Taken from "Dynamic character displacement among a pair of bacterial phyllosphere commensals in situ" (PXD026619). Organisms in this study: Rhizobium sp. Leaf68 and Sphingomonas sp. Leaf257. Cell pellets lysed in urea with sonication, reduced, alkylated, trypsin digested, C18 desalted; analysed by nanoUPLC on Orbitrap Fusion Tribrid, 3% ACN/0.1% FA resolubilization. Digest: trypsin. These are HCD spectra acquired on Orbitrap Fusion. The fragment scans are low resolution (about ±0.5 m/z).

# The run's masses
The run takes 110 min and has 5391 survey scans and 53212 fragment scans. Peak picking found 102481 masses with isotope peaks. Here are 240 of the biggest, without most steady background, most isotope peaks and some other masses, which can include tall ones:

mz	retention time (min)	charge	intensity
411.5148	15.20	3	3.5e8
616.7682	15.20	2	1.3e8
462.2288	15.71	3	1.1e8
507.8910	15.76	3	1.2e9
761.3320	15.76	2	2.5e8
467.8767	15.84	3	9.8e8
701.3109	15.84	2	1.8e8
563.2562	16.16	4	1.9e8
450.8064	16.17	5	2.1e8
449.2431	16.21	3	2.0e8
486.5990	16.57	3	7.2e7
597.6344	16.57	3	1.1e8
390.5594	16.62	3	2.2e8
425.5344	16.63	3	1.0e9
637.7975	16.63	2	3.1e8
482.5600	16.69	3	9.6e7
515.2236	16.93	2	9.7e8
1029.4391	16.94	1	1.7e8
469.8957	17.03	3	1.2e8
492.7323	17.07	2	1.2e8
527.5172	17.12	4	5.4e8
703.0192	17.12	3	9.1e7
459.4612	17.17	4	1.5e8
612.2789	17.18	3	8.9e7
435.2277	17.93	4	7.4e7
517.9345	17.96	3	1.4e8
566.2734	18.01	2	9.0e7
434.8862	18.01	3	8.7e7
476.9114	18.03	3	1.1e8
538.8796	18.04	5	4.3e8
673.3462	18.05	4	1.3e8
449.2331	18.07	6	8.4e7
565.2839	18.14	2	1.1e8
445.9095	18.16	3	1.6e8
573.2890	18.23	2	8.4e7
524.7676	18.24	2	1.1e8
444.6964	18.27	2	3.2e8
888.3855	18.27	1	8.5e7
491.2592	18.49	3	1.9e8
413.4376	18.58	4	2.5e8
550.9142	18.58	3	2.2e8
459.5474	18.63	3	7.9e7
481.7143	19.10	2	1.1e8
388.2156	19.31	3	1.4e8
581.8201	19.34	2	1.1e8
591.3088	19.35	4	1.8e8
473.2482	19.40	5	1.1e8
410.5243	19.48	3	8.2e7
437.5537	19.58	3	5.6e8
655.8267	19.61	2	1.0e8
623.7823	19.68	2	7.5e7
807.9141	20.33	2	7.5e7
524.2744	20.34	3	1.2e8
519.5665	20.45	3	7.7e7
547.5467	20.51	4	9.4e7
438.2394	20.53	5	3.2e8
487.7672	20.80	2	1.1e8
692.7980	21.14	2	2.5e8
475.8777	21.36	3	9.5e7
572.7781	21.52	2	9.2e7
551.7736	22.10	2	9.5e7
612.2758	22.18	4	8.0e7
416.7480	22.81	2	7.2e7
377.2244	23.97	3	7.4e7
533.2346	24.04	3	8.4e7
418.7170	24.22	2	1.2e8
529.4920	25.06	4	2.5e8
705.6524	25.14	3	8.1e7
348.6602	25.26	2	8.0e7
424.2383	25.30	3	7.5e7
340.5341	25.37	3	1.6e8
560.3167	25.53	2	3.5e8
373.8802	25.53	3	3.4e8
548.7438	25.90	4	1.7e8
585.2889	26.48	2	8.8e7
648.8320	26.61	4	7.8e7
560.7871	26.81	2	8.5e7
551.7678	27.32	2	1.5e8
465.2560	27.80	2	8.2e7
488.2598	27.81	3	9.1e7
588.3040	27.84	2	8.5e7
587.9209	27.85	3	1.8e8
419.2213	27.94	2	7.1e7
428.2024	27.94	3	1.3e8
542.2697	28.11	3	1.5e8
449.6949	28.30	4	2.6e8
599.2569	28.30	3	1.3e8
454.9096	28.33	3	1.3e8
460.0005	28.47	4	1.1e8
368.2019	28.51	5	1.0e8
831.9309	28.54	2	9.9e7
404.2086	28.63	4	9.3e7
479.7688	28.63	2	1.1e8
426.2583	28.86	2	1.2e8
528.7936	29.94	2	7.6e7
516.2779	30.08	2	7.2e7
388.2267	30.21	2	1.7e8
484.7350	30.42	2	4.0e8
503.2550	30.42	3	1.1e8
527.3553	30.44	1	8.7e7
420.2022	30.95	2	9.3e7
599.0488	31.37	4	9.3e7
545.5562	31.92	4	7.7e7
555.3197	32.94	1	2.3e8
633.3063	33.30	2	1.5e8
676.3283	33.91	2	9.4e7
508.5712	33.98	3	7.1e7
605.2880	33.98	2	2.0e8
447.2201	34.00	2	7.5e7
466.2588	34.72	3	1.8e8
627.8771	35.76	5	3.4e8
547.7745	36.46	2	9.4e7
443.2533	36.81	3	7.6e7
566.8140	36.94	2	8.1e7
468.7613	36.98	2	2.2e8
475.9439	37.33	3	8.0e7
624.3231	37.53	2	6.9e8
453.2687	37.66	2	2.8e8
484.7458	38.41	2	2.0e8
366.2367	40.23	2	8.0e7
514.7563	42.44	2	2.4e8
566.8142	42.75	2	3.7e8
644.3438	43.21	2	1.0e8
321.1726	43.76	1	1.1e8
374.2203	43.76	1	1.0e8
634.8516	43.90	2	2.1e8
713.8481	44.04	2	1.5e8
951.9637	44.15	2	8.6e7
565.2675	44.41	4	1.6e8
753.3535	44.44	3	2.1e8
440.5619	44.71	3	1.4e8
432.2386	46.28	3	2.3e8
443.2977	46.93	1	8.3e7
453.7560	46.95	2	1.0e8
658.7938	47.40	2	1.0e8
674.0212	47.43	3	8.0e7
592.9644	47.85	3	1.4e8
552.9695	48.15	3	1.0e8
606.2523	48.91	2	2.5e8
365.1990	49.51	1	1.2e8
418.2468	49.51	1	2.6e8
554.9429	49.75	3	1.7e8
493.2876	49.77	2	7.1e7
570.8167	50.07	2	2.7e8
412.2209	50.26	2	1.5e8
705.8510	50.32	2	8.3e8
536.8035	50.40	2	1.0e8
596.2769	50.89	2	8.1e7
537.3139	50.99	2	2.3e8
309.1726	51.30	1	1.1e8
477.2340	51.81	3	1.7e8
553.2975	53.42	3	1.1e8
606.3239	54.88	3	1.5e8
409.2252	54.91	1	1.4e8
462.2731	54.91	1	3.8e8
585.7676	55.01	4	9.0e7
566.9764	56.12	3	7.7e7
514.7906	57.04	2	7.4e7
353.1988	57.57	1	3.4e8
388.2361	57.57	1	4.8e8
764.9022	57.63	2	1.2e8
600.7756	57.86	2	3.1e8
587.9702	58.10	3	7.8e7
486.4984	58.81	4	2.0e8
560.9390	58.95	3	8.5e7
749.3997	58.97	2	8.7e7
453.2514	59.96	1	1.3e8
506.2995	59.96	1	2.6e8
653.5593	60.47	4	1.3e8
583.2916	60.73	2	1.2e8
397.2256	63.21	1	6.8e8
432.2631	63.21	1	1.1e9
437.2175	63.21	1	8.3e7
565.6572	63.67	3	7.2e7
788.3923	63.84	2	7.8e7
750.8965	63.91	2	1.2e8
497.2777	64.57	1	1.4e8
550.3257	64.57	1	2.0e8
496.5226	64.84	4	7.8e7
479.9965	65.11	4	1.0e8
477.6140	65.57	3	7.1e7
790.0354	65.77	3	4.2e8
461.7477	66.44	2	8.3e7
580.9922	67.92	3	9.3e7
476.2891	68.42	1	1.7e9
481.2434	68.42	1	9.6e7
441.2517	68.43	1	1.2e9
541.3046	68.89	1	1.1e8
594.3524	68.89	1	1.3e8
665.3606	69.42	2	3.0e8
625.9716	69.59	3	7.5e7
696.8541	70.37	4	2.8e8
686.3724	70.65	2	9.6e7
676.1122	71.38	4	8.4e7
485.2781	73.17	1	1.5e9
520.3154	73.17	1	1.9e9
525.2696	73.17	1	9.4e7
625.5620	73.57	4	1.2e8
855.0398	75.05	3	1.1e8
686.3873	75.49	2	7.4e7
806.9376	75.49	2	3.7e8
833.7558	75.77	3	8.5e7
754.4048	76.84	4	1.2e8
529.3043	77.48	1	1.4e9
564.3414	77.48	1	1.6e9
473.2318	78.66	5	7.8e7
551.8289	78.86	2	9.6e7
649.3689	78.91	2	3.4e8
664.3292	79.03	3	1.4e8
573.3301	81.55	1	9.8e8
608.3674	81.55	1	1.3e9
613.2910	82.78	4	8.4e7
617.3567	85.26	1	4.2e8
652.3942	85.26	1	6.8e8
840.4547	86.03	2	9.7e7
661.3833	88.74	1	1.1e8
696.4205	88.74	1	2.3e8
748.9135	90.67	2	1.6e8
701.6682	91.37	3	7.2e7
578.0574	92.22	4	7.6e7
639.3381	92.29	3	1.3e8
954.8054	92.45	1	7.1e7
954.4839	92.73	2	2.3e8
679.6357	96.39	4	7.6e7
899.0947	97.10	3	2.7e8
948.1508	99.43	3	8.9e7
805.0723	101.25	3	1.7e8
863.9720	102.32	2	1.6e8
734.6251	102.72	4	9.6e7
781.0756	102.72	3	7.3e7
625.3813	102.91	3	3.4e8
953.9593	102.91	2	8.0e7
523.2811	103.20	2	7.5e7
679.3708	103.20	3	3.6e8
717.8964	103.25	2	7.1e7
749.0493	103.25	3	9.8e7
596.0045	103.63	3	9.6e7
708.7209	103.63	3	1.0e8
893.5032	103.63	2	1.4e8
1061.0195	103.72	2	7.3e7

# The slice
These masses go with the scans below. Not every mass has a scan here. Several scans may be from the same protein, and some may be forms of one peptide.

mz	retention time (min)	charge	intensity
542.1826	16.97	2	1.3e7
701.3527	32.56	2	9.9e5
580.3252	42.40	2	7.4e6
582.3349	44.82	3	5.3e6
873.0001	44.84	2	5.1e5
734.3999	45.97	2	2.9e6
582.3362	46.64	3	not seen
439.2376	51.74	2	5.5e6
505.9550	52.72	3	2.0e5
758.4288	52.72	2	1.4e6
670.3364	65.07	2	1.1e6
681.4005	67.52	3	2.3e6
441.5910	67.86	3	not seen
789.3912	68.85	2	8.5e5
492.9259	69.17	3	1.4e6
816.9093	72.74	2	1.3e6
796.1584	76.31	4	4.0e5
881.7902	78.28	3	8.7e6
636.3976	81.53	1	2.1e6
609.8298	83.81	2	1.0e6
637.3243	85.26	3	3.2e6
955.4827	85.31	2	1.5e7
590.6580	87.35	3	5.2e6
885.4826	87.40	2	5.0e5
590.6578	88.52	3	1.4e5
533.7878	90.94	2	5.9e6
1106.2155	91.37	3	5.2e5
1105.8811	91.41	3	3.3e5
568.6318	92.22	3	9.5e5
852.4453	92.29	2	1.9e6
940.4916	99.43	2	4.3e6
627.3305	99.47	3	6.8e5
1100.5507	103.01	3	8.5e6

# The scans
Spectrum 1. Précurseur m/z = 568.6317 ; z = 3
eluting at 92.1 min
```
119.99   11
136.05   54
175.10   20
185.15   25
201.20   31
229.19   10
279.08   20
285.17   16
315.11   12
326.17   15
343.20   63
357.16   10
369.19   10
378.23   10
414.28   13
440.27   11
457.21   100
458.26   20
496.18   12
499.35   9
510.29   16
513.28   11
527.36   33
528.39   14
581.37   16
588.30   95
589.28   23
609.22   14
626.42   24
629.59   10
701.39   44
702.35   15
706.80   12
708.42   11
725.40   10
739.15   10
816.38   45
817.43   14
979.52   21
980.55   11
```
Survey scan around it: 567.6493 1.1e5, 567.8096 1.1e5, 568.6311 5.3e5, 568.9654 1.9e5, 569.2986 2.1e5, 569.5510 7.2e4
Putative peptide: VLENAVVYDLMNPAR
Conf.: high, 99%
From: Lytic transglycosylase domain-containing protein (N4G62_01340, A0ABU5LLP2, Sphingomonas sanguinis)
Peak labels:
457.21: y4+
588.30: y5+
343.20: y3+
136.05: immonium Y
816.38: y7+
701.39: y6+
527.36: b5+
185.15: a2+
626.42: b6+
979.52: y8+
175.10: y1+
458.26: y4+ M+1
510.29: b5-NH3+
326.17: y3-NH3+
702.35: y6+ M+1
817.43: y7+ M+1
528.39: b5+ M+1
980.55: y8+ M+1
440.27: y4-NH3+
708.42: b7-NH3+
725.40: b7+

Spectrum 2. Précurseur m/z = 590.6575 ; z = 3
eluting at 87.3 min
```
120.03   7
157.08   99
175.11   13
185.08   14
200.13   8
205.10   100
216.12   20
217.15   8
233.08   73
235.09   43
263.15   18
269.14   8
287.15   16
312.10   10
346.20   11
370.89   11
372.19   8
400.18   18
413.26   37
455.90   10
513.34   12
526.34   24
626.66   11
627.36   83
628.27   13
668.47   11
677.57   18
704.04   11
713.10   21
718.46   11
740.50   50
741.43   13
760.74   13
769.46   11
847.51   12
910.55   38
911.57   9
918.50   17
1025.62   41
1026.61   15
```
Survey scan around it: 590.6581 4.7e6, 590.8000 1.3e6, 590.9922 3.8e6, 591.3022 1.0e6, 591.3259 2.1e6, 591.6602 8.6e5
Putative peptide: TMIATNIDGLITITHR
Conf.: high, 99%
From: Malonic semialdehyde reductase (NS258_00865, A0A147JCV7, Sphingomonas sanguinis)
Peak labels:
205.10: a2+
157.08: y1-H2O+
627.36: y5+
233.08: b2+
740.50: y6+
1025.62: y9+
910.55: y8+
413.26: y3+
526.34: y4+
713.10: y13++
677.57: y12++
1026.61: y9+ M+1
741.43: y6+ M+1
628.27: y5+ M+1
175.11: y1+
513.34: y9++ or y14+++
769.46: y14++
668.47: y12-H2O++
346.20: b3+
704.04: y13-H2O++
370.89: y6++
312.10: y2+
455.90: y8++
911.57: y8+ M+1

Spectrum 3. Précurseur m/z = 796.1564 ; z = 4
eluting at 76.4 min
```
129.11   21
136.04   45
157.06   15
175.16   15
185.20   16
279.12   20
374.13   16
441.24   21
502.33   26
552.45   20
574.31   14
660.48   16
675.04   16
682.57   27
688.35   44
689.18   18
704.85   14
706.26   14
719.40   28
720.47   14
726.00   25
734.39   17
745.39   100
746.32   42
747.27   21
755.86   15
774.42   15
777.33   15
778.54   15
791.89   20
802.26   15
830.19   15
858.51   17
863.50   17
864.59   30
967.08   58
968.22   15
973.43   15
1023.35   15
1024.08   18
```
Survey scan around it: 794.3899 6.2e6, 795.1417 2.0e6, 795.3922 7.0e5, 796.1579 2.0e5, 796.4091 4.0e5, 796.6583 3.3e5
Putative peptide: ALQQKPGALTLIDTHAGC(cam)GLYDLGGEQAQR
Conf.: fairly high, 90%
From: Ribosomal RNA large subunit methyltransferase J (rlmJ, A0A7Y7QUY6, Sphingomonas sanguinis)
Peak labels:
745.39: y7+
967.08: b19++
136.04: immonium Y
688.35: y6+
746.32: y7+ M+1
502.33: y4+
726.00: b14++
441.24: b4+
791.89: parent-H2O++++
689.18: y6+ M+1
858.51: y8+
185.20: b2+
374.13: y3+
973.43: y9+
175.16: y1+
830.19: b16++

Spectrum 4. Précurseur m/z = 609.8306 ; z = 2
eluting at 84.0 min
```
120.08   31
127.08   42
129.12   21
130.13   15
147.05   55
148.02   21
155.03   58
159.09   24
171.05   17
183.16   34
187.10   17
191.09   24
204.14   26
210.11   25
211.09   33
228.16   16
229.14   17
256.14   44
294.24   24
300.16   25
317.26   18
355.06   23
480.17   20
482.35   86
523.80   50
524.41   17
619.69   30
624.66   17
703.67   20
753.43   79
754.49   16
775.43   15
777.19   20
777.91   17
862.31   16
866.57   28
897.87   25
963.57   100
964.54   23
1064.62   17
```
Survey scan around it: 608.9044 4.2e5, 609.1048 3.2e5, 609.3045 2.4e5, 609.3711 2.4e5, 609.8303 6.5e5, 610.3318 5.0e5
Putative peptide: GPTPLSWYLGK
Conf.: high, 99%
From: Lytic transglycosylase domain-containing protein (N4G62_01340, A0ABU5LLP2, Sphingomonas sanguinis)
Peak labels:
963.57: y8+
482.35: y8++
753.43: y6+
155.03: b2+
147.05: y1+
256.14: b3+
127.08: a2+
866.57: y7+
204.14: y2+
300.16: y3-NH3+
159.09: immonium W
964.54: y8+ M+1
129.12: y1-H2O+
480.17: y4+
317.26: y3+
187.10: y2-NH3+
1064.62: y9+
228.16: a3+
754.49: y6+ M+1

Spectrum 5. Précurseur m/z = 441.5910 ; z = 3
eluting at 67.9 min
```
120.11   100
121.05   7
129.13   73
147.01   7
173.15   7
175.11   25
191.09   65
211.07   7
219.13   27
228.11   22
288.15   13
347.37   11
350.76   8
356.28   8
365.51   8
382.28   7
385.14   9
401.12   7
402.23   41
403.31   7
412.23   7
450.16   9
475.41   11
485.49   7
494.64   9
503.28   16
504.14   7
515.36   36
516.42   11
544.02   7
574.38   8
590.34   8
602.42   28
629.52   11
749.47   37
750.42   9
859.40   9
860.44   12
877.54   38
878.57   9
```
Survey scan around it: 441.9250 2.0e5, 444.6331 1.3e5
Putative peptide: AFVKQFSLNLR
Conf.: high, 99%
From: Malonic semialdehyde reductase (NS258_00865, A0A147JCV7, Sphingomonas sanguinis)
Peak labels:
120.11: immonium F
191.09: a2+
402.23: y3+
877.54: y7+
749.47: y6+
515.36: y4+
602.42: y5+
219.13: b2+
175.11: y1+
503.28: y8++
288.15: y2+ or b5++
860.44: y7-NH3+
516.42: y4+ M+1
878.57: y7+ M+1
750.42: y6+ M+1
385.14: y3-NH3+
574.38: b5+
403.31: y3+ M+1
544.02: y9-H2O++

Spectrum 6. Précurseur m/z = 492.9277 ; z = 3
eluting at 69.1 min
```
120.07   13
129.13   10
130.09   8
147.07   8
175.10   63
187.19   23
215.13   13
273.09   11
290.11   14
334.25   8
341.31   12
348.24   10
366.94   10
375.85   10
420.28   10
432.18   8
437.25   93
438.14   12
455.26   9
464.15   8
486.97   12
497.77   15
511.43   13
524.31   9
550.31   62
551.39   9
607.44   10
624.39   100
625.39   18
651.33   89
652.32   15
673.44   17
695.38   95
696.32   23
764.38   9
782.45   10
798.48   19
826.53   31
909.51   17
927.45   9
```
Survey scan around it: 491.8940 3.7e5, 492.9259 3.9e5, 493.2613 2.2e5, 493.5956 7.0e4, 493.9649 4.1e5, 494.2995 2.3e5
Putative peptide: LARPADAMTLFDR
Conf.: high, 99%
From: Lytic transglycosylase domain-containing protein (N4G62_01340, A0ABU5LLP2, Sphingomonas sanguinis)
Peak labels:
624.39: b6+
695.38: b7+
437.25: y3+
651.33: y5+
175.10: y1+
550.31: y4+
826.53: b8+
696.32: b7+ M+1
625.39: b6+ M+1
673.44: y12-H2O++
909.51: b9-H2O+
652.32: y5+ M+1
290.11: y2+
120.07: immonium F
511.43: y9-H2O++
486.97: parent-H2O+++
438.14: y3+ M+1
341.31: b3+
273.09: y2-NH3+
348.24: b7++
420.28: b4-H2O+ or y3-NH3+
782.45: y6+
455.26: b9-H2O++ or y12+++
551.39: y4+ M+1
764.38: y6-H2O+
927.45: b9+
464.15: b9++

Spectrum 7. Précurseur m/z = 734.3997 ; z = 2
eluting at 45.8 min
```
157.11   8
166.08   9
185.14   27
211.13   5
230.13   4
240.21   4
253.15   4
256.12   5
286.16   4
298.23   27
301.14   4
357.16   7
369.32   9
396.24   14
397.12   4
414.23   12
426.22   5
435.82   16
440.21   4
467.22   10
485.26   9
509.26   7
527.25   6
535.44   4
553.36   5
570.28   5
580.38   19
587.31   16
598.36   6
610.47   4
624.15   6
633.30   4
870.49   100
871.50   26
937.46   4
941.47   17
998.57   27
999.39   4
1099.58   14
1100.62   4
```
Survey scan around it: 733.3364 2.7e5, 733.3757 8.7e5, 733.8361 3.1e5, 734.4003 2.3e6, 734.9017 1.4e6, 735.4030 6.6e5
Putative peptide: ALLATGAPGEAAQAAR
Conf.: fairly high, 90%
From: Lytic transglycosylase domain-containing protein (N4G62_01340, A0ABU5LLP2, Sphingomonas sanguinis)
Peak labels:
870.49: y9+
298.23: b3+
998.57: y11+
185.14: b2+
871.50: y9+ M+1
580.38: b7-H2O+
941.47: y10+
435.82: y9++
587.31: y6+
1099.58: y12+
369.32: b4+
509.26: b6-H2O+
527.25: b6+
598.36: b7+
999.39: y11+ M+1
1100.62: y12+ M+1
633.30: y14-H2O++

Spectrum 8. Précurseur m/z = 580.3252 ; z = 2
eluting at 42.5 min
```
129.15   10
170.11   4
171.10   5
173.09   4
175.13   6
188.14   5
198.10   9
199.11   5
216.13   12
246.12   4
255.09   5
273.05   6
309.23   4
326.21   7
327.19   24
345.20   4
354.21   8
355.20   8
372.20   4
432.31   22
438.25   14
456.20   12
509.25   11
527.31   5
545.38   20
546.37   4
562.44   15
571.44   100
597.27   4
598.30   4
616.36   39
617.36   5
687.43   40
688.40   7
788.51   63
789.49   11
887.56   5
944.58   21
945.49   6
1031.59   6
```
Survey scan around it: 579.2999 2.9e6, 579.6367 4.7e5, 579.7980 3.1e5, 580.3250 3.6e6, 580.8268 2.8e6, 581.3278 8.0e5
Putative peptide: SKGAEAAERLK
Conf.: high, 98%
From: Luciferase (BA011_13805, A0A1B1CGC3, Rhizobium leguminosarum)
Peak labels:
571.44: parent-H2O++
687.43: y6+
616.36: y5+
327.19: b4-NH3+
944.58: y9+
545.38: y4+
456.20: b5-NH3+
216.13: b2+
129.15: y1-H2O+
198.10: b2-H2O+
326.21: b4-H2O+
688.40: y6+ M+1
945.49: y9+ M+1
273.05: b3+
188.14: a2+
617.36: y5+ M+1
255.09: b3-H2O+
887.56: y8+
546.37: y4+ M+1
597.27: b7-H2O+

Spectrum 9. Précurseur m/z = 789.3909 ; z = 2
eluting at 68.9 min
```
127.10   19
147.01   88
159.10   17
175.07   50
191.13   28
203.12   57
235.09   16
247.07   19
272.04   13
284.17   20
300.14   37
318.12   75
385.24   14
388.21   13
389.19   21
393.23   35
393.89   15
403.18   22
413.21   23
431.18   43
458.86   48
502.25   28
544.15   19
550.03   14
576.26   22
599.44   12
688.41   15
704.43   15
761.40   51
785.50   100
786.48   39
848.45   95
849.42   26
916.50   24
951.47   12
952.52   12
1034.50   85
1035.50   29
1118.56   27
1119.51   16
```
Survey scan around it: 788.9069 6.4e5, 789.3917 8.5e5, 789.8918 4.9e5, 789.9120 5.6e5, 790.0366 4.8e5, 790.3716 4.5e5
Putative peptide: MDALLWSGQTSAAAR
Conf.: high, 99%
From: Lytic transglycosylase domain-containing protein (N4G62_01340, A0ABU5LLP2, Sphingomonas sanguinis)
Peak labels:
848.45: y9+
1034.50: y10+
318.12: b3+
761.40: y8+
175.07: y1+
431.18: b4+
300.14: b3-H2O+
1035.50: y10+ M+1
849.42: y9+ M+1
413.21: b4-H2O+
576.26: y6+
403.18: a4+
544.15: b5+
247.07: b2+
159.10: immonium W
704.43: y7+
388.21: y4+

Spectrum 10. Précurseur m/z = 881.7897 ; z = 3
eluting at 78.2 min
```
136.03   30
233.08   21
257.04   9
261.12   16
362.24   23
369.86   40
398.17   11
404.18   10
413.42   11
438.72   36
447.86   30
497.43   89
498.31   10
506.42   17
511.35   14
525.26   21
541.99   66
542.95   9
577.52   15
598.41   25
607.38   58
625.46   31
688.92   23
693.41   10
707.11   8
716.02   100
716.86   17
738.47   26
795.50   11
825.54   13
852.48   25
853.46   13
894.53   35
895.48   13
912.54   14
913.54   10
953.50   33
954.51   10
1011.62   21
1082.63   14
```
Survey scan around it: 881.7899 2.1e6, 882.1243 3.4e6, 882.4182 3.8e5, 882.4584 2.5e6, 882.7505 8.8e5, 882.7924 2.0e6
Putative peptide: R(me)GGIINLSSVAANYPYTGGNVYGGTK
Conf.: medium, 80%
From: Malonic semialdehyde reductase (NS258_00865, A0A147JCV7, Sphingomonas sanguinis), if the peptide is right
Peak labels:
716.02: b14++
541.99: b11++
369.86: b7++ or y7++
894.53: b9-H2O+
625.46: b6+
136.03: immonium Y
738.47: b7+ or y7+
852.48: y9+
688.92: y13++
362.24: y4+
525.26: y5+
1011.62: b10+
506.42: b10++
577.52: b12++
912.54: b9+
511.35: b5+
1082.63: b11+
825.54: b8+
853.46: y9+ M+1
413.42: b8++
398.17: b4+ or y8++
795.50: y8+
913.54: b9+ M+1
707.11: b14-H2O++

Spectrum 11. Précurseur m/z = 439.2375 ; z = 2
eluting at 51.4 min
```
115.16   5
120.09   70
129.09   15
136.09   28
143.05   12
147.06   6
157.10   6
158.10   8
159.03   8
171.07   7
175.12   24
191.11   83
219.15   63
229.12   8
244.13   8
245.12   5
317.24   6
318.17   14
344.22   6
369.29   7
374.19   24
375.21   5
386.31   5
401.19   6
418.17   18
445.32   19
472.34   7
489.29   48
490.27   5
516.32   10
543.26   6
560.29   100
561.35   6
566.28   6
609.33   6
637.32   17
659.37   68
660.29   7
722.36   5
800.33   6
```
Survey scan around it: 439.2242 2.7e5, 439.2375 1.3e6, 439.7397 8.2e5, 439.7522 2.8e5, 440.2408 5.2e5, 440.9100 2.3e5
Putative peptide: AFVAAGWR
Conf.: high, 99%
From: Malonic semialdehyde reductase (NS258_00865, A0A147JCV7, Sphingomonas sanguinis)
Peak labels:
560.29: y5+
191.11: a2+
120.09: immonium F
659.37: y6+
219.15: b2+
489.29: y4+
175.12: y1+
418.17: y3+
318.17: b3+
159.03: immonium W
158.10: y1-NH3+
660.29: y6+ M+1
344.22: y2-NH3+
561.35: y5+ M+1
543.26: y5-NH3+
401.19: y3-NH3+
157.10: y1-H2O+
490.27: y4+ M+1

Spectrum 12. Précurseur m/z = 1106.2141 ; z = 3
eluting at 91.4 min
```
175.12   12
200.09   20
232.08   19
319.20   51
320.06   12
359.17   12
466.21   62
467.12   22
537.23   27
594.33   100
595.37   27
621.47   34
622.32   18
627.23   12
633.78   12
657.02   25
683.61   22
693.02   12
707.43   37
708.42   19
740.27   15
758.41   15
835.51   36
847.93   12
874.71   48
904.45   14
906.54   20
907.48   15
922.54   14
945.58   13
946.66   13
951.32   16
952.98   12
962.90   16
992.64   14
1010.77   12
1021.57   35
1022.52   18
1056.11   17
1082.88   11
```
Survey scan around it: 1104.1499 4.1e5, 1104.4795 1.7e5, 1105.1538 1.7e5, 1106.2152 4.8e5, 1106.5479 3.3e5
Putative peptide: LAEHGITTVGDM(ox)AALSEAQAQALDAQLGAFSGR selected as M+1
Conf.: fairly high, 90%
From: Flap endonuclease-1-like 5' DNA nuclease (N4G62_16495, A0ABU5LUL9, Sphingomonas sanguinis)
Peak labels:
594.33: y6+
466.21: y4+
319.20: y3+
707.43: y7+
835.51: y8+
1021.57: y10+
621.47: b6+ or b12++
595.37: y6+ M+1
537.23: y5+
657.02: b13++
467.12: y4+ M+1
906.54: y9+
232.08: y2+
708.42: y7+ M+1
1022.52: y10+ M+1
1056.11: b21++
907.48: y9+ M+1
922.54: b9+
904.45: b9-H2O+
175.12: y1+
847.93: b17-H2O++

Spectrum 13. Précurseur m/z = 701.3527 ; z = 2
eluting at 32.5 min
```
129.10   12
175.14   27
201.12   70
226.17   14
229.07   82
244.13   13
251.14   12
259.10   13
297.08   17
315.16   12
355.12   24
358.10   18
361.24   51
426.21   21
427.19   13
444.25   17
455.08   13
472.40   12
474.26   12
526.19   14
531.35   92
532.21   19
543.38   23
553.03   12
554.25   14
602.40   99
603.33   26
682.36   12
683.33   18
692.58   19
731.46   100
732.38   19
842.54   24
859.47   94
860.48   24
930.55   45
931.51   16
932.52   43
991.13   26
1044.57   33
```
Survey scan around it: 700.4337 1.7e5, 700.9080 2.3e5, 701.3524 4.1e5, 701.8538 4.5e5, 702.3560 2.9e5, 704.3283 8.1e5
Putative peptide: VEENAQEAGLSVR
Conf.: high, 99%
From: Flap endonuclease-1-like 5' DNA nuclease (N4G62_16495, A0ABU5LUL9, Sphingomonas sanguinis)
Peak labels:
731.46: y7+
602.40: y6+
859.47: y8+
531.35: y5+
229.07: b2+
201.12: a2+
361.24: y3+
930.55: y9+
1044.57: y10+
175.14: y1+
603.33: y6+ M+1
842.54: y8-NH3+
860.48: y8+ M+1
543.38: b5+
692.58: parent-H2O++
532.21: y5+ M+1
732.38: y7+ M+1
358.10: b3+
444.25: a4+
931.51: y9+ M+1
526.19: b5-NH3+
455.08: b4-NH3+
474.26: y4+

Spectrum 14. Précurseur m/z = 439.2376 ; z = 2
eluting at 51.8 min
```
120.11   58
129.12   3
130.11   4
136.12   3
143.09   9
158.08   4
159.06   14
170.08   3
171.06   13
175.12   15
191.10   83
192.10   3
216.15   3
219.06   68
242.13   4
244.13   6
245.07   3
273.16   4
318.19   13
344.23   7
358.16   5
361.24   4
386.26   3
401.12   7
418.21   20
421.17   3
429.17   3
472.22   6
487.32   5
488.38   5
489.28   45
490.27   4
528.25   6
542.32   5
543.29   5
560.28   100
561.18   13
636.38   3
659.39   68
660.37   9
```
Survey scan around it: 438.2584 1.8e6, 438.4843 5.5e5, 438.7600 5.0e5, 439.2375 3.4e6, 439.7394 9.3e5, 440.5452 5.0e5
Same precursor as scan 11 and at about the same time. Recurring here: scan 11's b2+, b3+, y1+, y3+, y4+, y5+ and y6+.
Putative peptide: AFVAAGWR
Conf.: high, 99%
From: Malonic semialdehyde reductase (NS258_00865, A0A147JCV7, Sphingomonas sanguinis)
Peak labels:
560.28: y5+
191.10: a2+
659.39: y6+
219.06: b2+
120.11: immonium F
489.28: y4+
418.21: y3+
175.12: y1+
159.06: immonium W
318.19: b3+
561.18: y5+ M+1
660.37: y6+ M+1
344.23: y2-NH3+
401.12: y3-NH3+
472.22: y4-NH3+
543.29: y5-NH3+
542.32: y5-H2O+
490.27: y4+ M+1
361.24: y2+
158.08: y1-NH3+

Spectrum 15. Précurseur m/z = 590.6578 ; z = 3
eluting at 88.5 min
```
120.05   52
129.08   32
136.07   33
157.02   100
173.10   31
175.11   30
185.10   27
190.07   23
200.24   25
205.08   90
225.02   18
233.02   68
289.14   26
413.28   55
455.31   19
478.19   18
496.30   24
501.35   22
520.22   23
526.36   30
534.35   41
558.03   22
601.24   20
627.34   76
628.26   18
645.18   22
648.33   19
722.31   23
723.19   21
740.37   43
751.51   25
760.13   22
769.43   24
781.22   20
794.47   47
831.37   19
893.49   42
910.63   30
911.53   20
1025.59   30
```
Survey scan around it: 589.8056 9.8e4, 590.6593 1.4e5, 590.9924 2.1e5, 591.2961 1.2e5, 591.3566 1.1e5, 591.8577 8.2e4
Same precursor as scan 2. Recurring here: scan 2's y1+, y3+, y4+, y5+, y6+, y8+, y9+ and y14++.
Putative peptide: TMIATNIDGLITITHR
Conf.: high, 99%
From: Malonic semialdehyde reductase (NS258_00865, A0A147JCV7, Sphingomonas sanguinis)
Peak labels:
157.02: y1-H2O+ or y2++
205.08: a2+
627.34: y5+
233.02: b2+
413.28: y3+
740.37: y6+
1025.59: y9+
910.63: y8+
175.11: y1+
526.36: y4+
769.43: y14++
722.31: y6-H2O+
911.53: y8+ M+1
628.26: y5+ M+1

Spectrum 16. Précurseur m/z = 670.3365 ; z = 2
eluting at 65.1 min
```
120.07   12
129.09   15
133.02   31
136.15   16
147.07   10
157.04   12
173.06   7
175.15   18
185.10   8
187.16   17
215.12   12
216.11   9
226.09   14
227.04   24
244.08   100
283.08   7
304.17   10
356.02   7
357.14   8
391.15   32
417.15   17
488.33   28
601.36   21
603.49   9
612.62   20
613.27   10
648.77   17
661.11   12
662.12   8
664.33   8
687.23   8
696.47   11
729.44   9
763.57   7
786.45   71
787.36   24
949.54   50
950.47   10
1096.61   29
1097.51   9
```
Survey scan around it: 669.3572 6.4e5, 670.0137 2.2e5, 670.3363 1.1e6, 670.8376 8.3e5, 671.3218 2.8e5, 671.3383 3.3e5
Putative peptide: DQFYGQLALER
Conf.: high, 99%
From: Lytic transglycosylase domain-containing protein (N4G62_01340, A0ABU5LLP2, Sphingomonas sanguinis)
Peak labels:
244.08: b2+
786.45: y7+
949.54: y8+
391.15: b3+
1096.61: y9+
488.33: y4+
787.36: y7+ M+1
227.04: b2-NH3+
601.36: y5+
175.15: y1+
417.15: y3+
136.15: immonium Y
226.09: b2-H2O+
120.07: immonium F
157.04: y1-H2O+
950.47: y8+ M+1
304.17: y2+
729.44: y6+
1097.51: y9+ M+1

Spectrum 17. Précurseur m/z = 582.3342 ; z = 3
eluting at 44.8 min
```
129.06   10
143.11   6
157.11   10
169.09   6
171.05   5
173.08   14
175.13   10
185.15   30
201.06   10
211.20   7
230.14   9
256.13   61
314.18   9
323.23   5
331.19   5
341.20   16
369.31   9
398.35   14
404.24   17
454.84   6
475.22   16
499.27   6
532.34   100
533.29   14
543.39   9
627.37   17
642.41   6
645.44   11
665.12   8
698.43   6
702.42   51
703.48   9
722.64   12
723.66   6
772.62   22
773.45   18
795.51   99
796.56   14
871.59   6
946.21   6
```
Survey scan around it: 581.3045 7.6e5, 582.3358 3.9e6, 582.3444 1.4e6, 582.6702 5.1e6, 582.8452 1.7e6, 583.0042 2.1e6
Putative peptide: TKTVLVTGATAGIGAGTAR
Conf.: high, 99%
From: Malonic semialdehyde reductase (NS258_00865, A0A147JCV7, Sphingomonas sanguinis)
Peak labels:
532.34: y6+
702.42: y8+
404.24: y4+
475.22: y5+
533.29: y6+ M+1
645.44: y7+
157.11: y1-H2O+
175.13: y1+
703.48: y8+ M+1
314.18: b3-NH3+
543.39: b5+
230.14: b2+
642.41: b6+
871.59: b9+
331.19: b3+
323.23: y7++

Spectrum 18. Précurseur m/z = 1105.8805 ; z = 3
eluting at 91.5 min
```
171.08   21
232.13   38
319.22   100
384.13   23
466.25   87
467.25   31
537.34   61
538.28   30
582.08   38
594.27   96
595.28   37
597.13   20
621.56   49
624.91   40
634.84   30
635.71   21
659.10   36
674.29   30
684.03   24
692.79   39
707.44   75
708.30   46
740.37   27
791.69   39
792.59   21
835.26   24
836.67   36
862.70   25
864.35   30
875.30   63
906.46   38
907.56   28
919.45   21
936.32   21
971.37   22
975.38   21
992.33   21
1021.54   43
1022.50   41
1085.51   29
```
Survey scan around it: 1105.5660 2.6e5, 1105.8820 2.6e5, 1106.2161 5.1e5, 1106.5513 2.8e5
Putative peptide: LAEHGITTVGDM(ox)AALSEAQAQALDAQLGAFSGR
Conf.: fairly high, 90%
From: Flap endonuclease-1-like 5' DNA nuclease (N4G62_16495, A0ABU5LUL9, Sphingomonas sanguinis)
Peak labels:
319.22: y3+
594.27: y6+
466.25: y4+
707.44: y7+
537.34: y5+
1021.54: y10+
232.13: y2+
906.46: y9+
595.28: y6+ M+1
467.25: y4+ M+1
907.56: y9+ M+1
992.33: b20++

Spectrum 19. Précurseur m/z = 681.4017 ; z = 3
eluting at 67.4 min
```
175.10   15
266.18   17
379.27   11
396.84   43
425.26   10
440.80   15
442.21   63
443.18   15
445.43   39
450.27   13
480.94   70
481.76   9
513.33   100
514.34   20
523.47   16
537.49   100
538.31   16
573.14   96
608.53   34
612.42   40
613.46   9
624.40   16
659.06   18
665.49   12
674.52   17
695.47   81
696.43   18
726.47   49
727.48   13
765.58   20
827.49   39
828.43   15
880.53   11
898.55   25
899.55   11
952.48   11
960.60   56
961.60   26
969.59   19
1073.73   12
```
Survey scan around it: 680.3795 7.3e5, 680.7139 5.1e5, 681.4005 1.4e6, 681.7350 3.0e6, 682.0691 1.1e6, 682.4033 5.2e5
Putative peptide: TGRPLVAPPAIAATNVAPAVR
Conf.: high, 99%
From: Lytic transglycosylase domain-containing protein (N4G62_01340, A0ABU5LLP2, Sphingomonas sanguinis)
Peak labels:
513.33: y5+
537.49: b11++
573.14: b12++
695.47: b7+
480.94: b10++
442.21: y4+
960.60: b10+
726.47: y7+
396.84: b8++
612.42: y6+
445.43: b9++
827.49: y8+
608.53: b13++
961.60: b10+ M+1
898.55: y9+
765.58: b16++
514.34: y5+ M+1
969.59: y10+
696.43: b7+ M+1
659.06: b14++
674.52: y14++
624.40: b6+
828.43: y8+ M+1
443.18: y4+ M+1
175.10: y1+
727.48: y7+ M+1
665.49: y14-H2O++
1073.73: b11+
899.55: y9+ M+1
880.53: y9-H2O+
425.26: y4-NH3+
613.46: y6+ M+1

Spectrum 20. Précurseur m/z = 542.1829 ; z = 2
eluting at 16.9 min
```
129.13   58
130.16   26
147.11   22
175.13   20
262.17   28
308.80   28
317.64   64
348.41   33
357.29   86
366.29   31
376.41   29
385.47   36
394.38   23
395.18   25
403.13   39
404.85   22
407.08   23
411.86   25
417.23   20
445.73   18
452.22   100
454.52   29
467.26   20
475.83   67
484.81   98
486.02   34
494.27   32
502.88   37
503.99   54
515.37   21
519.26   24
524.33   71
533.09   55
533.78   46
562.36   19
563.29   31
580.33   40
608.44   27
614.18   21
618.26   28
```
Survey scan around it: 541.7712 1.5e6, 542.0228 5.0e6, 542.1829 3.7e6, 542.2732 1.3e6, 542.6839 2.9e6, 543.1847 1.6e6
Putative peptide: unidentified

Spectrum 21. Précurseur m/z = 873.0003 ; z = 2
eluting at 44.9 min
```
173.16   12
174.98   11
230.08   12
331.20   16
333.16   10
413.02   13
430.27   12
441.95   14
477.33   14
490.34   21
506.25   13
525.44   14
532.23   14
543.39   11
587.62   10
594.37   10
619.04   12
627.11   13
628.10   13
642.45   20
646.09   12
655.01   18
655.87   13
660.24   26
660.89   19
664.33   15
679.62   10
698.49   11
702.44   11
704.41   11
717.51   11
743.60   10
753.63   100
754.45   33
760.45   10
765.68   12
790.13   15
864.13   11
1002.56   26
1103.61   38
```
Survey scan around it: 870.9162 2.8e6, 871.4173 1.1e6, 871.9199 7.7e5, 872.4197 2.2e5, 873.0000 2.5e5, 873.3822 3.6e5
The same neutral mass as scan 17, at another charge and at about the same time. Shared peaks include that scan's b2+, b3+, b5+, b6+, y1+, y6+ and y8+.
Putative peptide: TKTVLVTGATAGIGAGTAR
Conf.: high, 99%
From: Malonic semialdehyde reductase (NS258_00865, A0A147JCV7, Sphingomonas sanguinis)
Peak labels:
1103.61: y13+
1002.56: y12+
642.45: b6+
331.20: b3+
525.44: b5-H2O+
532.23: y6+
230.08: b2+
430.27: b4+
543.39: b5+
864.13: parent-H2O++
702.44: y8+
174.98: y1+
743.60: b7+

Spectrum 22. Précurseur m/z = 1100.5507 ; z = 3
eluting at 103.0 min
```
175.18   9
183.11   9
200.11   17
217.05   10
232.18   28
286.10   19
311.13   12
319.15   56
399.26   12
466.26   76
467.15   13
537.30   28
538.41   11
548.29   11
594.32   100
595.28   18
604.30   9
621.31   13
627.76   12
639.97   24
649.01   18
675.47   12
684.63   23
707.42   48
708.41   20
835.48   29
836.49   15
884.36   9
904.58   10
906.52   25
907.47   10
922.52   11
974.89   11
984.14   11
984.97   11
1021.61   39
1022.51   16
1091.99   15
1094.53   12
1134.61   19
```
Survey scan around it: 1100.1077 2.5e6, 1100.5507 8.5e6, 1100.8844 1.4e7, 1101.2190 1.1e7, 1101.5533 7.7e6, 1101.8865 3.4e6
Compared with scan 18, the neutral mass is about 15.99 Da lighter. Shared peaks include that scan's y2+, y3+, y4+, y5+, y6+, y7+, y9+ and y10+. Moved by the same mass, divided by the ion's charge: scan 18's b20++ to 984.14.
Putative peptide: LAEHGITTVGDMAALSEAQAQALDAQLGAFSGR
Conf.: high, 99%
From: Flap endonuclease-1-like 5' DNA nuclease (N4G62_16495, A0ABU5LUL9, Sphingomonas sanguinis)
Peak labels:
594.32: y6+
466.26: y4+
319.15: y3+
707.42: y7+
1021.61: y10+
835.48: y8+
537.30: y5+
232.18: y2+
906.52: y9+
684.63: b14++
708.41: y7+ M+1
286.10: a3+
1134.61: y11+
595.28: y6+ M+1
649.01: b13++
1022.51: y10+ M+1
836.49: y8+ M+1
621.31: b6+
467.15: y4+ M+1
311.13: b6++
1094.53: b11+
922.52: b9+
538.41: y5+ M+1
984.14: b20++
907.47: y9+ M+1
904.58: b9-H2O+
175.18: y1+
884.36: b18++

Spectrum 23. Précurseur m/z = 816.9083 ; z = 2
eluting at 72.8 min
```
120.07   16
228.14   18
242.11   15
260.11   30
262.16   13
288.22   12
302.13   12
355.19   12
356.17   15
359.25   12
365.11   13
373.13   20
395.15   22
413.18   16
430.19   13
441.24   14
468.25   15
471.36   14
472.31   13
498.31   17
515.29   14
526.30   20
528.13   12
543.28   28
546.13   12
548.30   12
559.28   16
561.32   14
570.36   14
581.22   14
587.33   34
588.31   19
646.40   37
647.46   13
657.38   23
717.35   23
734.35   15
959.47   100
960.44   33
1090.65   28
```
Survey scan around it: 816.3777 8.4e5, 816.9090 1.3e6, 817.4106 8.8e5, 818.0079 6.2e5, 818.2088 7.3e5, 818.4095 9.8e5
Putative peptide: GLMQLMPATAAEQSGK
Conf.: fairly high, 90%
From: Lytic transglycosylase domain-containing protein (N4G62_01340, A0ABU5LLP2, Sphingomonas sanguinis)
Peak labels:
959.47: y10+
646.40: a6+
960.44: y10+ M+1
543.28: b5+
1090.65: y11+
657.38: b6-NH3+
526.30: b5-NH3+
413.18: b4-NH3+
515.29: a5+
430.19: b4+
302.13: b3+
548.30: y5+

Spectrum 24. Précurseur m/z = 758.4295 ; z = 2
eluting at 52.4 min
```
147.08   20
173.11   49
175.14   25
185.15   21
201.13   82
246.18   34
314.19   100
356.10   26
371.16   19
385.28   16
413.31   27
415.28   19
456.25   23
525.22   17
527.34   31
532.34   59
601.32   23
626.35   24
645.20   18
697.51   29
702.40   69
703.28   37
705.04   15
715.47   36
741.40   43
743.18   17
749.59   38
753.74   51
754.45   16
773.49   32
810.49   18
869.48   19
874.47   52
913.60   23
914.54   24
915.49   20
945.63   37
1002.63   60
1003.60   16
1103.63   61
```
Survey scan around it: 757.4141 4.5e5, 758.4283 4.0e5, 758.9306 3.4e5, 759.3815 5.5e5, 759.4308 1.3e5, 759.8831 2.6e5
Relative to scan 17, this peptide measures about 229.14 Da lighter. The peaks in common include that scan's y1+, y6+ and y8+. Shifted by that mass: scan 17's b5+ to 314.19 (b3+ here), b6+ to 413.31 (b4+ here), y5+ to 246.18 (y2+ here).
Putative peptide: TVLVTGATAGIGAGTAR
Conf.: high, 99%
From: Malonic semialdehyde reductase (NS258_00865, A0A147JCV7, Sphingomonas sanguinis)
Peak labels:
314.19: b3+
201.13: b2+
702.40: y8+
1103.63: y13+
1002.63: y12+
532.34: y6+
874.47: y10+
173.11: a2+
749.59: parent-H2O++
945.63: y11+
703.28: y8+ M+1
246.18: y2+
773.49: y9+
413.31: b4+
175.14: y1+
1003.60: y12+ M+1
385.28: a4+

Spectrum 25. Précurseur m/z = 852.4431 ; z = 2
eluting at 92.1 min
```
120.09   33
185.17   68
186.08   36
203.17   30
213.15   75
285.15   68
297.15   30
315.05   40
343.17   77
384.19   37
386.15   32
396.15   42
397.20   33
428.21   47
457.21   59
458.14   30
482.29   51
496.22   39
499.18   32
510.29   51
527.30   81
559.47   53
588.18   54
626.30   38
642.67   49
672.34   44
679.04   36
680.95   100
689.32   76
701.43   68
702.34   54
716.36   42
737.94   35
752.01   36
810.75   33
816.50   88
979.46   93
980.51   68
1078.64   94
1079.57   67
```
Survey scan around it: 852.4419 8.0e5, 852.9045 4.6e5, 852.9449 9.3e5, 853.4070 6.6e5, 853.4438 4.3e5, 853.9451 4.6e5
The same neutral mass as scan 1, in a different charge state and at about the same time. The peaks in common include scan 1's b5+, b6+, y3+, y4+, y5+, y6+, y7+ and y8+.
Putative peptide: VLENAVVYDLMNPAR
Conf.: high, 99%
From: Lytic transglycosylase domain-containing protein (N4G62_01340, A0ABU5LLP2, Sphingomonas sanguinis)
Peak labels:
1078.64: y9+
979.46: y8+
816.50: y7+
527.30: b5+
343.17: y3+
213.15: b2+
980.51: y8+ M+1
701.43: y6+
185.17: a2+
1079.57: y9+ M+1
457.21: y4+
588.18: y5+
510.29: b5-NH3+
626.30: b6+

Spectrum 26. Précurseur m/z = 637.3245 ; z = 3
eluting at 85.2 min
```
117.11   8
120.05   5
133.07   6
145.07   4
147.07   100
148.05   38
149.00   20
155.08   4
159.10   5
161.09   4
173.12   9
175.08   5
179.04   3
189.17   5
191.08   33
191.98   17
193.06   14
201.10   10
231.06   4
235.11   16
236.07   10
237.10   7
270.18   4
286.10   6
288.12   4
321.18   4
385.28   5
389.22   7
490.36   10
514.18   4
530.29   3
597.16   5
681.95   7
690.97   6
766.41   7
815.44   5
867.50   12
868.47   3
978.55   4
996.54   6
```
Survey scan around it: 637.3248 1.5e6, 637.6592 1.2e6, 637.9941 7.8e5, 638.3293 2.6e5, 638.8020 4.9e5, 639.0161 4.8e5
Putative peptide: VTSIEPGMVETEFTTIR
Conf.: high, 99%
From: Malonic semialdehyde reductase (NS258_00865, A0A147JCV7, Sphingomonas sanguinis)
Peak labels:
867.50: y7+
490.36: y4+
201.10: b2+
173.12: a2+
389.22: y3+
681.95: y12-H2O++
766.41: y6+
996.54: y8+
690.97: y12++
175.08: y1+
120.05: immonium F
815.44: b8+
978.55: y8-H2O+
530.29: b5+

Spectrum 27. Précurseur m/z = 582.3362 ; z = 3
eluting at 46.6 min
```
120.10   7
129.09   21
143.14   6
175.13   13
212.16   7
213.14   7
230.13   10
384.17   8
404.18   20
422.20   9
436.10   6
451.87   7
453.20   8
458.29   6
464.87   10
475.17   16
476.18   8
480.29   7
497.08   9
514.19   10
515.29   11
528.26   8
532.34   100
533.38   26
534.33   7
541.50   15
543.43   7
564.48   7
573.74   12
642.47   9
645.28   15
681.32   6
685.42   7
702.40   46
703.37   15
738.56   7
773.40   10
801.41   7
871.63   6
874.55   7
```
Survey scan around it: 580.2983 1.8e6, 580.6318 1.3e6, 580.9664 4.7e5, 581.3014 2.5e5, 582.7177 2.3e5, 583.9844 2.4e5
Same neutral mass as scan 21, at another charge, but 2 min later. Recurring here: that scan's b2+, b5+, b6+, y1+, y6+ and y8+.
Putative peptide: TKTVLVTGATAGIGAGTAR
Conf.: high, 98%
From: Malonic semialdehyde reductase (NS258_00865, A0A147JCV7, Sphingomonas sanguinis)
Peak labels:
532.34: y6+
702.40: y8+
533.38: y6+ M+1
404.18: y4+
475.17: y5+
645.28: y7+
703.37: y8+ M+1
175.13: y1+
515.29: y6-NH3+
773.40: y9+
230.13: b2+
642.47: b6+
543.43: b5+
685.42: y8-NH3+
874.55: y10+
213.14: b2-NH3+
212.16: b2-H2O+
458.29: y5-NH3+
871.63: b9+

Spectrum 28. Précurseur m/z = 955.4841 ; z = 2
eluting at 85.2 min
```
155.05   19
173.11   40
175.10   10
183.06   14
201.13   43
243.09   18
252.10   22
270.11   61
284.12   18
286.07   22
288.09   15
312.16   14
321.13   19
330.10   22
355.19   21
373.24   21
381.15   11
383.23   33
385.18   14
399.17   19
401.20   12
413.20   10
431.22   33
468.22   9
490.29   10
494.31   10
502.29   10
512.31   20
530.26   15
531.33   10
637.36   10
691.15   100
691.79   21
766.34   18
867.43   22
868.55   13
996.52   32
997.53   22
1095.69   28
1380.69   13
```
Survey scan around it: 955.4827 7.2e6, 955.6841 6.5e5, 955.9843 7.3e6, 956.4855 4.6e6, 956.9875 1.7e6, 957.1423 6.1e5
Same neutral mass as scan 26, in a different charge state and at about the same time. Shared peaks include that scan's b2+, b5+, y1+, y4+, y6+, y7+, y8+ and y12++.
Putative peptide: VTSIEPGMVETEFTTIR
Conf.: high, 98%
From: Malonic semialdehyde reductase (NS258_00865, A0A147JCV7, Sphingomonas sanguinis)
Peak labels:
691.15: y12++
270.11: b3-H2O+ or y2-H2O+
201.13: b2+
173.11: a2+
383.23: b4-H2O+
996.52: y8+
1095.69: y9+
997.53: y8+ M+1
867.43: y7+
373.24: a4+
512.31: b5-H2O+
766.34: y6+
530.26: b5+
288.09: b3+ or y2+
183.06: b2-H2O+
868.55: y7+ M+1
1380.69: y12+
401.20: b4+
490.29: y4+
637.36: y5+
502.29: a5+
175.10: y1+

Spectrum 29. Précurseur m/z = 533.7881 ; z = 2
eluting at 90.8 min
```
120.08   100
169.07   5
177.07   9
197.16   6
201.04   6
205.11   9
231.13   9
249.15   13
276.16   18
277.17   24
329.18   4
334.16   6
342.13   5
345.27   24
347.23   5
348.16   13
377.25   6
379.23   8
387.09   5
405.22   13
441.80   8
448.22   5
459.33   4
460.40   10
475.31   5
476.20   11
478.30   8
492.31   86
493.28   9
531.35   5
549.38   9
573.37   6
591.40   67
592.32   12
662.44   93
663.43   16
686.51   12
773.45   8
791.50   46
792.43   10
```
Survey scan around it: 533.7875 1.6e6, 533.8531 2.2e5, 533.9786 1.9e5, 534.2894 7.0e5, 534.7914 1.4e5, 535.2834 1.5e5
Putative peptide: AGFEAVFGRL
Conf.: high, 99%
From: Flap endonuclease-1-like 5' DNA nuclease (N4G62_16495, A0ABU5LUL9, Sphingomonas sanguinis)
Peak labels:
120.08: immonium F
662.44: y6+
492.31: y4+
591.40: y5+
791.50: y7+
345.27: y3+
276.16: b3+
663.43: y6+ M+1
405.22: b4+
592.32: y5+ M+1
476.20: b5+
792.43: y7+ M+1
493.28: y4+ M+1
773.45: y7-H2O+
377.25: a4+
573.37: y5-H2O+
448.22: a5+
475.31: y4-NH3+

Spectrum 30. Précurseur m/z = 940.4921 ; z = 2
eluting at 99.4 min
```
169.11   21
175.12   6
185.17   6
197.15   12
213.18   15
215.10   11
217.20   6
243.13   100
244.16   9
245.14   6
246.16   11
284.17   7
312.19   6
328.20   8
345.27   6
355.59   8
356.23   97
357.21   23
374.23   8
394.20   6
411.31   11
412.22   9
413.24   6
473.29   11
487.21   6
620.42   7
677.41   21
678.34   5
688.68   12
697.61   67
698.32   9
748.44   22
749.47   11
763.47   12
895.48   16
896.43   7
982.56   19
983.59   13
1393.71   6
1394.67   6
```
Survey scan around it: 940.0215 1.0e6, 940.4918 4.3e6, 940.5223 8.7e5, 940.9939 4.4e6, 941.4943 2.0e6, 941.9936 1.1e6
Putative peptide: LELMPVSQSFAGFQVAR
Conf.: high, 99%
From: Malonic semialdehyde reductase (NS258_00865, A0A147JCV7, Sphingomonas sanguinis)
Peak labels:
243.13: b2+
356.23: b3+
697.61: y13++
357.21: b3+ M+1
748.44: y7+
677.41: y6+
982.56: y9+
895.48: y8+
983.59: y9+ M+1
246.16: y2+
215.10: a2+
749.47: y7+ M+1
473.29: y4+
896.43: y8+ M+1
620.42: y5+
1393.71: y13+
487.21: b4+
175.12: y1+
345.27: y3+
1394.67: y13+ M+1
678.34: y6+ M+1

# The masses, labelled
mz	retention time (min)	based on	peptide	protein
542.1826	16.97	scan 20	not assigned	-
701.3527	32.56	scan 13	VEENAQEAGLSVR	Flap endonuclease-1-like 5' DNA nuclease (A0ABU5LUL9)
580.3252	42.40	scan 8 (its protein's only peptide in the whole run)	SKGAEAAERLK	Luciferase (A0A1B1CGC3) (rests on one peptide)
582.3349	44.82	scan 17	TKTVLVTGATAGIGAGTAR	Malonic semialdehyde reductase (A0A147JCV7)
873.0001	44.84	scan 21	TKTVLVTGATAGIGAGTAR	Malonic semialdehyde reductase (A0A147JCV7)
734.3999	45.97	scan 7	ALLATGAPGEAAQAAR	Lytic transglycosylase domain-containing protein (A0ABU5LLP2)
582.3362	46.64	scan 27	TKTVLVTGATAGIGAGTAR	Malonic semialdehyde reductase (A0A147JCV7)
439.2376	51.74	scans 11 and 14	AFVAAGWR	Malonic semialdehyde reductase (A0A147JCV7)
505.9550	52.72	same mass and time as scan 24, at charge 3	TVLVTGATAGIGAGTAR	Malonic semialdehyde reductase (A0A147JCV7)
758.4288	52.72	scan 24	TVLVTGATAGIGAGTAR	Malonic semialdehyde reductase (A0A147JCV7)
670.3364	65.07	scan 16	DQFYGQLALER	Lytic transglycosylase domain-containing protein (A0ABU5LLP2)
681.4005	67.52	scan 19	TGRPLVAPPAIAATNVAPAVR	Lytic transglycosylase domain-containing protein (A0ABU5LLP2)
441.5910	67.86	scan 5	AFVKQFSLNLR	Malonic semialdehyde reductase (A0A147JCV7)
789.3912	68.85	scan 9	MDALLWSGQTSAAAR	Lytic transglycosylase domain-containing protein (A0ABU5LLP2)
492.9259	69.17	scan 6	LARPADAMTLFDR	Lytic transglycosylase domain-containing protein (A0ABU5LLP2)
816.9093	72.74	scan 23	GLMQLMPATAAEQSGK	Lytic transglycosylase domain-containing protein (A0ABU5LLP2)
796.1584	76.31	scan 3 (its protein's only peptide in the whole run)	ALQQKPGALTLIDTHAGC(cam)GLYDLGGEQAQR	rlmJ (rests on one peptide)
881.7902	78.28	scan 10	R(me)GGIINLSSVAANYPYTGGNVYGGTK (uncertain)	Malonic semialdehyde reductase (A0A147JCV7), if the peptide is right
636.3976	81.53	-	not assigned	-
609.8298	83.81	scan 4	GPTPLSWYLGK	Lytic transglycosylase domain-containing protein (A0ABU5LLP2)
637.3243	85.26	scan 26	VTSIEPGMVETEFTTIR	Malonic semialdehyde reductase (A0A147JCV7)
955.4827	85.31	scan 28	VTSIEPGMVETEFTTIR	Malonic semialdehyde reductase (A0A147JCV7)
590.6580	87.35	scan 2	TMIATNIDGLITITHR	Malonic semialdehyde reductase (A0A147JCV7)
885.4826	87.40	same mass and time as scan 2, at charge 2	TMIATNIDGLITITHR	Malonic semialdehyde reductase (A0A147JCV7)
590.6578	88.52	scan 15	TMIATNIDGLITITHR	Malonic semialdehyde reductase (A0A147JCV7)
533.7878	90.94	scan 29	AGFEAVFGRL	Flap endonuclease-1-like 5' DNA nuclease (A0ABU5LUL9)
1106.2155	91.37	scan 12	LAEHGITTVGDM(ox)AALSEAQAQALDAQLGAFSGR selected as M+1	Flap endonuclease-1-like 5' DNA nuclease (A0ABU5LUL9)
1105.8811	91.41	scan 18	LAEHGITTVGDM(ox)AALSEAQAQALDAQLGAFSGR	Flap endonuclease-1-like 5' DNA nuclease (A0ABU5LUL9)
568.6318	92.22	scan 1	VLENAVVYDLMNPAR	Lytic transglycosylase domain-containing protein (A0ABU5LLP2)
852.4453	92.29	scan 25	VLENAVVYDLMNPAR	Lytic transglycosylase domain-containing protein (A0ABU5LLP2)
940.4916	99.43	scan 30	LELMPVSQSFAGFQVAR	Malonic semialdehyde reductase (A0A147JCV7)
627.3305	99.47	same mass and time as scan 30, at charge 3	LELMPVSQSFAGFQVAR	Malonic semialdehyde reductase (A0A147JCV7)
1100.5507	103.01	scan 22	LAEHGITTVGDMAALSEAQAQALDAQLGAFSGR	Flap endonuclease-1-like 5' DNA nuclease (A0ABU5LUL9)

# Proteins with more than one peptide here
- Scans 1, 4, 6, 7, 9, 16, 19, 23 and 25: 8 peptides of Lytic transglycosylase domain-containing protein (N4G62_01340, A0ABU5LLP2, Sphingomonas sanguinis). These scans cover residues 130-145, 178-192, 334-346, 389-420, 535-550, 635-649 and 654-664 of its 669 residues.
- Scans 2, 5, 11, 14, 15, 17, 21, 24, 26, 27, 28 and 30: 7 peptides of Malonic semialdehyde reductase (NS258_00865, A0A147JCV7, Sphingomonas sanguinis). These scans cover residues 2-28, 103-118, 153-163, 173-189 and 231-247 of its 249 residues. Scan 10 may belong here too.
- Scans 12, 13, 18, 22 and 29: 3 peptides of Flap endonuclease-1-like 5' DNA nuclease (N4G62_16495, A0ABU5LUL9, Sphingomonas sanguinis). These scans cover residues 57-69, 191-223 and 242-251 of its 251 residues.